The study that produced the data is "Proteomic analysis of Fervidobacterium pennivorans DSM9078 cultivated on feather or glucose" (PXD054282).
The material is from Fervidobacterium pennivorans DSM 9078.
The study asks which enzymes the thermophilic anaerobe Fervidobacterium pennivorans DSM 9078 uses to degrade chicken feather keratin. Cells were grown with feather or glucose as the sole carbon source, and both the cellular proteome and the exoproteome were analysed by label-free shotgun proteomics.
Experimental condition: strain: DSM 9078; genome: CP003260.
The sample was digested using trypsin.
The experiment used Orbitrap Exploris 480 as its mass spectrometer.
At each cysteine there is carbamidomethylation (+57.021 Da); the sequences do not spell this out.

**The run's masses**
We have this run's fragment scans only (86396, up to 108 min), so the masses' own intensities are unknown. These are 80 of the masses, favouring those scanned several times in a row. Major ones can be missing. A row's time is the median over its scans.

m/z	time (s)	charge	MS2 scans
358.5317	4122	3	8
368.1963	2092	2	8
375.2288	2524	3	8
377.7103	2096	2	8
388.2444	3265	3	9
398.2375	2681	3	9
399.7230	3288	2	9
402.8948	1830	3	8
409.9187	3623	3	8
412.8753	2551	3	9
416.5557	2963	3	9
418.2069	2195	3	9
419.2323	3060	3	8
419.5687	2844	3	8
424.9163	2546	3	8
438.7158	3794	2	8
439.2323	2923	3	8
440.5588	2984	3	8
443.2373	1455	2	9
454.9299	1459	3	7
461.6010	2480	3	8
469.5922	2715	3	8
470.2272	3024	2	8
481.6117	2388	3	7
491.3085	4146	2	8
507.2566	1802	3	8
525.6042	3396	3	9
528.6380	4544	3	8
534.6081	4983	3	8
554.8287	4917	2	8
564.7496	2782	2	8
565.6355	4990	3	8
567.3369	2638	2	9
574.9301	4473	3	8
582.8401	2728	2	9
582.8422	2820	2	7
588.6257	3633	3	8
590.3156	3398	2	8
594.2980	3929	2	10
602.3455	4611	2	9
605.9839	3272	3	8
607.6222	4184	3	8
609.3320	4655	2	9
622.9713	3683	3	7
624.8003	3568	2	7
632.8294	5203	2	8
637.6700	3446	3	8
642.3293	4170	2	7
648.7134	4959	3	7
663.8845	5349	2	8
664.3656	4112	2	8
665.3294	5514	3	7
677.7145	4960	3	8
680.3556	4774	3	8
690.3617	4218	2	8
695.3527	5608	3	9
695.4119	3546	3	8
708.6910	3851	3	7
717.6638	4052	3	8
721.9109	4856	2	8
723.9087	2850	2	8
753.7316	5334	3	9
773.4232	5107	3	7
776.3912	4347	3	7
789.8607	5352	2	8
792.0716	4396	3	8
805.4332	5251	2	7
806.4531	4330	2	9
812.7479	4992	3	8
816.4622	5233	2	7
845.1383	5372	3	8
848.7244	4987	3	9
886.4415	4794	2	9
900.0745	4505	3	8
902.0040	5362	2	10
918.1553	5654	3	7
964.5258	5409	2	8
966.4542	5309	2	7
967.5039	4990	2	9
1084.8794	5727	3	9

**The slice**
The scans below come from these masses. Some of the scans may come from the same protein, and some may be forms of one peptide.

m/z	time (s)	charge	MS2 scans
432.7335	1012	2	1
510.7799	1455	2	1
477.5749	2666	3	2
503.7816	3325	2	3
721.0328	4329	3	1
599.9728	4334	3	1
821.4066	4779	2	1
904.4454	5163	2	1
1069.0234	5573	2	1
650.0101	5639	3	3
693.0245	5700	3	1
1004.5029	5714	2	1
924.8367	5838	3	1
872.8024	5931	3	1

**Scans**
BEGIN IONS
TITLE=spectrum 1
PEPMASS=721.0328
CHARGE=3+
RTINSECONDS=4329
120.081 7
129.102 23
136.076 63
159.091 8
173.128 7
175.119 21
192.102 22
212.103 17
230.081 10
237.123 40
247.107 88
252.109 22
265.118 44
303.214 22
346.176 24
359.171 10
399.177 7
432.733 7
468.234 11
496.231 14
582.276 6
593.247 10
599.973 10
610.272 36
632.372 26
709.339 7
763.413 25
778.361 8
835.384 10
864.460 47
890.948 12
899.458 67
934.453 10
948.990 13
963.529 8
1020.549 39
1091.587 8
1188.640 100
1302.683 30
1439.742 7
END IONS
Hits:
- YTVPNFHNPAGVTMSLEKR - confident
Source protein: Transcriptional regulator with HTH domain and aminotransferase domain (Ferpe_0343, H9UAE1)
Assignments: y1 (175.119) | y2 (303.214) | y5 (632.372) | y6 (763.413) | y7 (864.460) | y7²⁺ (432.733) | y8 (963.529) | y9 (1020.549) | y10 (1091.587) | y11 (1188.640) | y12 (1302.683) | y13 (1439.742) | y16²⁺ (899.458) | y16³⁺ (599.973) | y17²⁺ (948.990) | b2 (265.118) | y16-NH3²⁺ (890.948) | b2-H2O (247.107) | b3-H2O (346.176) | a2 (237.123) | int PN (212.103) | int HN (252.109) | int PNF (359.171) | int NFH (399.177) | int PNFH (496.231) | int PNFHN (610.272) | Imm-F (120.081) | Imm-Y (136.076)

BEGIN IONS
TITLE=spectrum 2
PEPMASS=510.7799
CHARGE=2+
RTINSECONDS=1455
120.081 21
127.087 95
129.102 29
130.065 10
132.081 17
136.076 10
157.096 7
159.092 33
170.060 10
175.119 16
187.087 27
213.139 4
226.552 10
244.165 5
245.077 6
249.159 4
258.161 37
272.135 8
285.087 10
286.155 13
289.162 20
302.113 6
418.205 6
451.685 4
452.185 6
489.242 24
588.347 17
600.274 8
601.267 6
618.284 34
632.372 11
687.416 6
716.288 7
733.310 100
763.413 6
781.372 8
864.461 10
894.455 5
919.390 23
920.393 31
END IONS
Compared with scan 1, the neutral mass is about 1140.53 Da lighter. The peaks in common include scan 1's y1, y5, y6 and y7.
Hits:
- GVTMSLEKR - leaning
Source protein: Transcriptional regulator with HTH domain and aminotransferase domain (Ferpe_0343, H9UAE1), if the peptide is right
Assignments: y1 (175.119) | y5 (632.372) | y6 (763.413) | y7 (864.461) | b2 (157.096) | a2 (129.102)

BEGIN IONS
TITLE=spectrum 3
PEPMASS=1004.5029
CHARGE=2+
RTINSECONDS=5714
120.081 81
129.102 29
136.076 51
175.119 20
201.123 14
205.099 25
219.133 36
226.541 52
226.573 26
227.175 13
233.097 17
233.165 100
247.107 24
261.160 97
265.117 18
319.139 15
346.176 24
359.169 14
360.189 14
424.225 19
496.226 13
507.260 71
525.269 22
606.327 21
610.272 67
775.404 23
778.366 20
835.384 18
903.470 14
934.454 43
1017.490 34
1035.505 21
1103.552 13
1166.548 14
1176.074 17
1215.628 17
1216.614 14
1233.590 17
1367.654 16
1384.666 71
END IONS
Hits:
- FIYTVPNFHNPAGVTMSL - fairly confident
Source protein: Transcriptional regulator with HTH domain and aminotransferase domain (Ferpe_0343, H9UAE1)
Assignments: y2 (219.133) | y8 (775.404) | y13 (1384.666) | b2 (261.160) | b3 (424.225) | b4 (525.269) | b10 (1233.590) | y2-H2O (201.123) | y13-NH3 (1367.654) | b4-H2O (507.260) | b5-H2O (606.327) | a2 (233.165) | int TM-CO (205.099) | int TM (233.097) | int YT-H2O (247.107) | int YT (265.117) | int PNF (359.169) | int PNFH (496.226) | int PNFHN (610.272) | Imm-F (120.081) | Imm-Y (136.076)

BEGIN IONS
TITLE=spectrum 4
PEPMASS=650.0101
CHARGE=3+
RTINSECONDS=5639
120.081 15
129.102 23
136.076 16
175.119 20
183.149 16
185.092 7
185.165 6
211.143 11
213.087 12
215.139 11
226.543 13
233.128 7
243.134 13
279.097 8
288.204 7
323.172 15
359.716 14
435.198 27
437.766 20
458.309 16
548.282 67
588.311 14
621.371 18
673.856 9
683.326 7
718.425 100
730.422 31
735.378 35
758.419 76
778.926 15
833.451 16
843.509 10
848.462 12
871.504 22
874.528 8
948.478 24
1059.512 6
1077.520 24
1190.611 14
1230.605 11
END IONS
Hits:
- RYDIPILEDDPYGLLR - confident
Source protein: Transcriptional regulator with HTH domain and aminotransferase domain (Ferpe_0343, H9UAE1)
Assignments: y1 (175.119) | y2 (288.204) | y4 (458.309) | y5 (621.371) | y6 (718.425) | y6²⁺ (359.716) | y7 (833.451) | y8 (948.478) | y9 (1077.520) | y10 (1190.611) | b3 (435.198) | b4 (548.282) | b5²⁺ (323.172) | b6 (758.419) | b7 (871.504) | b10 (1230.605) | y9-H2O (1059.512) | a6 (730.422) | a7 (843.509) | int IP-CO (183.149) | int DP-CO (185.092) | int IP (211.143) | int DP (213.087) | int LE-CO (215.139) | int LE (243.134) | int YD (279.097) | int PILEDD (683.326) | Imm-Y (136.076)

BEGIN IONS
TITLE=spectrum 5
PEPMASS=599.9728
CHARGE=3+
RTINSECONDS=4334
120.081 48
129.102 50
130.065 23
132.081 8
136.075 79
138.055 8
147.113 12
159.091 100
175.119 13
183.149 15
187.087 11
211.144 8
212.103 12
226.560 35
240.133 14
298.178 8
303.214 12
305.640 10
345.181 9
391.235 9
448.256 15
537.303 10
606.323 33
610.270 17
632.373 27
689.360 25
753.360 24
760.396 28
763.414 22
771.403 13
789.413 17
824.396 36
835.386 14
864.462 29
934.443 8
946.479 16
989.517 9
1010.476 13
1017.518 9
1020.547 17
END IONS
Relative to scan 1, this peptide measures about 363.18 Da lighter. The peaks in common include that scan's y1, y2, y5, y6, y7 and y9.
Hits:
- PNFHNPAGVTMSLEKR - confident
Source protein: Transcriptional regulator with HTH domain and aminotransferase domain (Ferpe_0343, H9UAE1)
Assignments: y1 (175.119) | y2 (303.214) | y5 (632.373) | y6 (763.414) | y7 (864.462) | y9 (1020.547) | b2 (212.103) | b5 (610.270) | b5²⁺ (305.640) | b8 (835.386) | b9 (934.443) | Imm-F (120.081)

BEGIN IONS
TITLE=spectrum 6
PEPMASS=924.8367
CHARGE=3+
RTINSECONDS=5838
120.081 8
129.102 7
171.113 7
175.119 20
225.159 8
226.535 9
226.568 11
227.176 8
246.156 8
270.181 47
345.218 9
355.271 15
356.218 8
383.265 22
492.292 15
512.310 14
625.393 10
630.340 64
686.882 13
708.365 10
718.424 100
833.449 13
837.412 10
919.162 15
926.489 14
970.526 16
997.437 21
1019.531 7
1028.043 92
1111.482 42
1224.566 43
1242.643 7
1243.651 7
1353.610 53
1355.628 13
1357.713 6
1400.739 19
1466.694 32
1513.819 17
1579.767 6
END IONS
Relative to scan 4, this peptide measures about 824.48 Da heavier. Recurring here: that scan's y1, y6 and y7.
Hits:
- RLIEIAERYDIPILEDDPYGLLR - fairly confident
Source protein: Transcriptional regulator with HTH domain and aminotransferase domain (Ferpe_0343, H9UAE1)
Assignments: y1 (175.119) | y6 (718.424) | y7 (833.449) | y12 (1400.739) | y13 (1513.819) | b10²⁺ (630.340) | b11²⁺ (686.882) | b16²⁺ (970.526) | b17²⁺ (1028.043) | y21-NH3²⁺ (1243.651) | b10-NH3 (1242.643) | b17-NH3²⁺ (1019.531) | precursor-NH3³⁺ (919.162) | int GL (171.113) | int LI (227.176) | int LIE (356.218)

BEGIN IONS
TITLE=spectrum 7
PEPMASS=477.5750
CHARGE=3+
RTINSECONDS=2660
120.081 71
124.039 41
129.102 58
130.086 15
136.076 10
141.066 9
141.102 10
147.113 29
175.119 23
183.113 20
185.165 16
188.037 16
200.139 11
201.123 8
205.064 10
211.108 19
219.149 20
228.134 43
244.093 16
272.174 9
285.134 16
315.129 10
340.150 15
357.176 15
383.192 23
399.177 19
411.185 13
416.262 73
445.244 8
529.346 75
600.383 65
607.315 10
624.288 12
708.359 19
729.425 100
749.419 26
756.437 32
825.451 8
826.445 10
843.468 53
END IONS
Hits:
- FHNPAGVTMSLEK - fairly confident
Source protein: Transcriptional regulator with HTH domain and aminotransferase domain (Ferpe_0343, H9UAE1)
Assignments: y1 (147.113) | y5 (607.315) | y6 (708.359) | b2 (285.134) | b3 (399.177) | b6 (624.288) | y1-H2O (129.102) | y1-NH3 (130.086) | Imm-F (120.081)

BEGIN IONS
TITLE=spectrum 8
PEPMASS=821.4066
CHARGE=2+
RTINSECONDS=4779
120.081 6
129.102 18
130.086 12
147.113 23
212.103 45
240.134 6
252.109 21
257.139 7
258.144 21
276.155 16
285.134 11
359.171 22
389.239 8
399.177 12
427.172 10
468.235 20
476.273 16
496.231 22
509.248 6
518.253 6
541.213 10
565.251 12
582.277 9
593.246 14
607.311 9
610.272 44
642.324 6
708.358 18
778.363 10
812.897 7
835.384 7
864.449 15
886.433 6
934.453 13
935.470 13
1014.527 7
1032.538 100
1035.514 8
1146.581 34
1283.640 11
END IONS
Compared with scan 5, this peptide measures about 156.10 Da lighter. The peaks in common include that scan's b2, b5, b8 and b9. Moved by the same mass: that scan's y2 to 147.113 (y1 here), y5 to 476.273 (y4 here), y6 to 607.311 (y5 here), y7 to 708.358 (y6 here), y9 to 864.449 (y8 here).
Hits:
- PNFHNPAGVTMSLEK - confident
Source protein: Transcriptional regulator with HTH domain and aminotransferase domain (Ferpe_0343, H9UAE1)
Assignments: y1 (147.113) | y2 (276.155) | y3 (389.239) | y4 (476.273) | y5 (607.311) | y6 (708.358) | y8 (864.449) | y10 (1032.538) | y11 (1146.581) | y12 (1283.640) | y12²⁺ (642.324) | b2 (212.103) | b3 (359.171) | b4 (496.231) | b5 (610.272) | b7 (778.363) | b8 (835.384) | b9 (934.453) | b10²⁺ (518.253) | y1-H2O (129.102) | y1-NH3 (130.086) | y2-H2O (258.144) | y10-H2O (1014.527) | b5-NH3 (593.246) | b10-H2O²⁺ (509.248) | a4 (468.235) | a5 (582.277) | precursor-NH3²⁺ (812.897) | int HN (252.109) | int FH-CO (257.139) | int FH (285.134) | int NFH (399.177) | Imm-F (120.081)

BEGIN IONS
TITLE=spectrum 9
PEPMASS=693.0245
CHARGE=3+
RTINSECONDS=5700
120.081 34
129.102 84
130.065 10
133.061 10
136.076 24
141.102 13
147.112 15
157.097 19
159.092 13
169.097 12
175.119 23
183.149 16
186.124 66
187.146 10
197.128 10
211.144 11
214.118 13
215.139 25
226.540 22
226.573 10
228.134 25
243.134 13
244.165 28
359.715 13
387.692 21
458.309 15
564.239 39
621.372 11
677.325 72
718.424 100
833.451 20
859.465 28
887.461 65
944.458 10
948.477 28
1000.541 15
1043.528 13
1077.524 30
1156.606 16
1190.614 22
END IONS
Relative to scan 4, the neutral mass is about 129.04 Da heavier. The peaks in common include scan 4's y4, y5, y6, y6²⁺, y7, y8, y9 and y10. Moved by the same mass, divided by the ion's charge: that scan's b3 to 564.239 (b4 here), b4 to 677.325 (b5 here), b5²⁺ to 387.692 (b6²⁺ here), b6 to 887.461 (b7 here), b7 to 1000.541 (b8 here).
Hits:
- ERYDIPILEDDPYGLLR - confident
Source protein: Transcriptional regulator with HTH domain and aminotransferase domain (Ferpe_0343, H9UAE1)
Assignments: y1 (175.119) | y4 (458.309) | y5 (621.372) | y6 (718.424) | y6²⁺ (359.715) | y7 (833.451) | y8 (948.477) | y9 (1077.524) | y10 (1190.614) | b4 (564.239) | b5 (677.325) | b6²⁺ (387.692) | b7 (887.461) | b8 (1000.541) | a7 (859.465) | int IP-CO (183.149) | int IP (211.144) | int LE-CO (215.139) | int LE (243.134) | Imm-Y (136.076)

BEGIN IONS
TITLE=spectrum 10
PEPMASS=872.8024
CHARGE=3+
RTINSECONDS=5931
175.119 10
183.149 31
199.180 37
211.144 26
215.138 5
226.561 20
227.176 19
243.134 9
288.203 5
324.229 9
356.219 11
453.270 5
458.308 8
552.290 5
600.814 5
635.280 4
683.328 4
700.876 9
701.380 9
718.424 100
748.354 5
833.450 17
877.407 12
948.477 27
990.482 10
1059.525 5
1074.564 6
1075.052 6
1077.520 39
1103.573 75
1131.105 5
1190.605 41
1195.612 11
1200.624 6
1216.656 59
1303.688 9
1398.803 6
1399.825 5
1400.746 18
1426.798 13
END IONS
Relative to scan 6, this peptide measures about 156.10 Da lighter. Shared peaks include that scan's y1, y6, y7 and y12. Moved by the same mass, divided by the ion's charge: that scan's b10²⁺ to 552.290 (b9²⁺ here).
Hits:
- LIEIAERYDIPILEDDPYGLLR - confident
Source protein: Transcriptional regulator with HTH domain and aminotransferase domain (Ferpe_0343, H9UAE1)
Assignments: y1 (175.119) | y2 (288.203) | y4 (458.308) | y6 (718.424) | y7 (833.450) | y8 (948.477) | y9 (1077.520) | y10 (1190.605) | y11 (1303.688) | y12 (1400.746) | y12²⁺ (700.876) | y20²⁺ (1195.612) | b2 (227.176) | b3 (356.219) | b9 (1103.573) | b9²⁺ (552.290) | b10 (1216.656) | b12 (1426.798) | a2 (199.180) | a12 (1398.803) | int IP-CO (183.149) | int IP (211.144) | int IE-CO (215.138) | int IE (243.134) | int IPI (324.229) | int PILE (453.270) | int PILEDD (683.328) | y12²⁺ 13C (701.380)

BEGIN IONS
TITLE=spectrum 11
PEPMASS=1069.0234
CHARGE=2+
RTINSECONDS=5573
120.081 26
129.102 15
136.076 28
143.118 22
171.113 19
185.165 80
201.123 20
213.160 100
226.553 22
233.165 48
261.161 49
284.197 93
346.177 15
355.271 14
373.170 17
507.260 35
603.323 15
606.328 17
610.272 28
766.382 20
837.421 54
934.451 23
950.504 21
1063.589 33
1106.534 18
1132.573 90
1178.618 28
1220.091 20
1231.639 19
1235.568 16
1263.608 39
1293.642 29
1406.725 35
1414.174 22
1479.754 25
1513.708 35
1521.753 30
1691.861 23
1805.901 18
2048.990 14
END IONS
Hits:
- FIYTVPNFHNPAGVTMSLE - tentative
Source protein: Transcriptional regulator with HTH domain and aminotransferase domain (Ferpe_0343, H9UAE1), if the peptide is right
Assignments: y14 (1513.708) | b2 (261.161) | b4-H2O (507.260) | b5-H2O (606.328) | a2 (233.165) | Imm-F (120.081) | Imm-Y (136.076)

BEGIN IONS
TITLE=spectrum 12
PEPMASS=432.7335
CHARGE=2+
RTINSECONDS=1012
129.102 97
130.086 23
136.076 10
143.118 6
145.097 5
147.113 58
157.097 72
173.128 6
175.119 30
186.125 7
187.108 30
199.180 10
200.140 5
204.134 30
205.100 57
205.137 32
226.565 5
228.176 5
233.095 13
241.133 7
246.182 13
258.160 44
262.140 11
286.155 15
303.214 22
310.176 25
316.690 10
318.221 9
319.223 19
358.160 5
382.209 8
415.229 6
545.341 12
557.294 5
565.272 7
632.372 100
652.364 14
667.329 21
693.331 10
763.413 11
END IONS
Compared with scan 5, this peptide measures about 933.44 Da lighter. Shared peaks include that scan's y1, y2, y5 and y6.
Hits:
- TMSLEKR - confident
Source protein: Transcriptional regulator with HTH domain and aminotransferase domain (Ferpe_0343, H9UAE1)
Assignments: y1 (175.119) | y2 (303.214) | y4 (545.341) | y5 (632.372) | y5²⁺ (316.690) | y6 (763.413) | y6²⁺ (382.209) | b2 (233.095) | y3-NH3 (415.229) | a2 (205.100)

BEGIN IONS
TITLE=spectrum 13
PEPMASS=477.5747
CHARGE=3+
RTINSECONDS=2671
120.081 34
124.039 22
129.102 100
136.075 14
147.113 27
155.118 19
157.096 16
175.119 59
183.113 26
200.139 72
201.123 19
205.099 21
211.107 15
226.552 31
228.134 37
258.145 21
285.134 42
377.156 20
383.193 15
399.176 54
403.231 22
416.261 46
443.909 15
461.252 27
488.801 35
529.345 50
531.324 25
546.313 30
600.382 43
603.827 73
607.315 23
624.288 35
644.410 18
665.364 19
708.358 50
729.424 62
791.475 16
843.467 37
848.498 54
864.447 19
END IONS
The same precursor as scan 7 and at about the same time. The peaks in common include that scan's b2, b3, b6, y1, y5 and y6.
Hits:
- FHNPAGVTMSLEK - confident
Source protein: Transcriptional regulator with HTH domain and aminotransferase domain (Ferpe_0343, H9UAE1)
Assignments: y1 (147.113) | y5 (607.315) | y6 (708.358) | y8 (864.447) | b2 (285.134) | b3 (399.176) | b6 (624.288) | y1-H2O (129.102) | y2-H2O (258.145) | int AGV (228.134) | Imm-F (120.081)

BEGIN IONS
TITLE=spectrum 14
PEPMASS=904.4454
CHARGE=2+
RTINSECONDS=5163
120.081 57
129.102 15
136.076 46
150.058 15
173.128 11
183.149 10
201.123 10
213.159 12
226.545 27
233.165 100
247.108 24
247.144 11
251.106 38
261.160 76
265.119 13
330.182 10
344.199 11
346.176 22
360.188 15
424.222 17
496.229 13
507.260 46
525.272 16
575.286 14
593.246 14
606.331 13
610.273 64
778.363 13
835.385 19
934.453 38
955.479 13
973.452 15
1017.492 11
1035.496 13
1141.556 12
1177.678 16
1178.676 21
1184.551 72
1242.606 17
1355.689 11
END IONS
Relative to scan 3, the neutral mass is about 200.12 Da lighter. Recurring here: scan 3's b2, b3 and b4. Moved by the same mass: that scan's y8 to 575.286 (y6 here), y13 to 1184.551 (y11 here).
Hits:
- FIYTVPNFHNPAGVTM - confident
Source protein: Transcriptional regulator with HTH domain and aminotransferase domain (Ferpe_0343, H9UAE1)
Assignments: y1 (150.058) | y2 (251.106) | y6 (575.286) | y9 (973.452) | y11 (1184.551) | b2 (261.160) | b3 (424.222) | b4 (525.272) | b4-H2O (507.260) | b5-H2O (606.331) | a2 (233.165) | int TV-CO (173.128) | int TV (201.123) | int YT-H2O (247.108) | int YT (265.119) | int PNFH (496.229) | int PNFHN (610.273) | Imm-F (120.081) | Imm-Y (136.076)

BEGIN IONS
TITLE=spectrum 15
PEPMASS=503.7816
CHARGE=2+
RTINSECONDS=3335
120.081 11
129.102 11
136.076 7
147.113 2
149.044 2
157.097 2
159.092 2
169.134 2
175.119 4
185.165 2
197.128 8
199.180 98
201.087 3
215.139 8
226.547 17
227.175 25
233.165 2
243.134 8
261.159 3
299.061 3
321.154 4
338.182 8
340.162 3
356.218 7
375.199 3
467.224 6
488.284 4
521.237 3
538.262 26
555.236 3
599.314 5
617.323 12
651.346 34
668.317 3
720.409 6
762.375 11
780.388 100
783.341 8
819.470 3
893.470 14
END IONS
Hits:
- LIEIAERY - confident
Source protein: Transcriptional regulator with HTH domain and aminotransferase domain (Ferpe_0343, H9UAE1)
Assignments: y2 (338.182) | y3 (467.224) | y4 (538.262) | y5 (651.346) | y6 (780.388) | y7 (893.470) | b2 (227.175) | b3 (356.218) | y2-NH3 (321.154) | y4-NH3 (521.237) | y6-H2O (762.375) | a2 (199.180) | int AE (201.087) | int IE-CO (215.139) | int IE (243.134) | Imm-Y (136.076)

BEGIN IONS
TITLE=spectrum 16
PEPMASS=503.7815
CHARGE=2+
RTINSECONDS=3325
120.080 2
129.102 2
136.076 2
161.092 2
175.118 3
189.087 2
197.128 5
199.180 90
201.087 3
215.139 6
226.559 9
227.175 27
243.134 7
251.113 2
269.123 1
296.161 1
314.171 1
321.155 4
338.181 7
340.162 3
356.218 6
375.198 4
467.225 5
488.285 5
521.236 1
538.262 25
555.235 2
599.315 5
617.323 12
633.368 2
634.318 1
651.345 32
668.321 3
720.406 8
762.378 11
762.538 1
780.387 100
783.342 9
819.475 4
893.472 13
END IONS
The same precursor as scan 15 and at about the same time. Shared peaks include scan 15's b2, b3, y2, y3, y4, y5, y6 and y7.
Hits:
- LIEIAERY - confident
Source protein: Transcriptional regulator with HTH domain and aminotransferase domain (Ferpe_0343, H9UAE1)
Assignments: y2 (338.181) | y3 (467.225) | y4 (538.262) | y5 (651.345) | y6 (780.387) | y7 (893.472) | b2 (227.175) | b3 (356.218) | y2-NH3 (321.155) | y4-NH3 (521.236) | y5-NH3 (634.318) | y6-H2O (762.378) | a2 (199.180) | int AE (201.087) | int IE-CO (215.139) | int IE (243.134) | int EIA-H2O (296.161) | int EIA (314.171) | Imm-Y (136.076)

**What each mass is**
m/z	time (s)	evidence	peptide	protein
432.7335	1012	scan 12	TMSLEKR	Transcriptional regulator with HTH domain and aminotransferase domain (H9UAE1)
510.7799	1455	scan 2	GVTMSLEKR (uncertain)	Transcriptional regulator with HTH domain and aminotransferase domain (H9UAE1), if the peptide is right
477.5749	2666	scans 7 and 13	FHNPAGVTMSLEK	Transcriptional regulator with HTH domain and aminotransferase domain (H9UAE1)
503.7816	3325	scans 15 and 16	LIEIAERY	Transcriptional regulator with HTH domain and aminotransferase domain (H9UAE1)
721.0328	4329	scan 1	YTVPNFHNPAGVTMSLEKR	Transcriptional regulator with HTH domain and aminotransferase domain (H9UAE1)
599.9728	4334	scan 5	PNFHNPAGVTMSLEKR	Transcriptional regulator with HTH domain and aminotransferase domain (H9UAE1)
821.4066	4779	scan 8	PNFHNPAGVTMSLEK	Transcriptional regulator with HTH domain and aminotransferase domain (H9UAE1)
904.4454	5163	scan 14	FIYTVPNFHNPAGVTM	Transcriptional regulator with HTH domain and aminotransferase domain (H9UAE1)
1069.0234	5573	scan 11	FIYTVPNFHNPAGVTMSLE (uncertain)	Transcriptional regulator with HTH domain and aminotransferase domain (H9UAE1), if the peptide is right
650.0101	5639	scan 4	RYDIPILEDDPYGLLR	Transcriptional regulator with HTH domain and aminotransferase domain (H9UAE1)
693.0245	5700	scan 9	ERYDIPILEDDPYGLLR	Transcriptional regulator with HTH domain and aminotransferase domain (H9UAE1)
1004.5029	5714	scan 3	FIYTVPNFHNPAGVTMSL	Transcriptional regulator with HTH domain and aminotransferase domain (H9UAE1)
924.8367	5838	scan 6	RLIEIAERYDIPILEDDPYGLLR	Transcriptional regulator with HTH domain and aminotransferase domain (H9UAE1)
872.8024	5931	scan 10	LIEIAERYDIPILEDDPYGLLR	Transcriptional regulator with HTH domain and aminotransferase domain (H9UAE1)

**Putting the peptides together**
- Scans 1, 3, 4, 5, 6, 7, 8, 9, 10, 12, 13, 14, 15 and 16: 12 peptides of Transcriptional regulator with HTH domain and aminotransferase domain (Ferpe_0343, H9UAE1). These scans cover residues 176-196 and 198-220 of its 411 residues. Scans 2 and 11 may belong here too.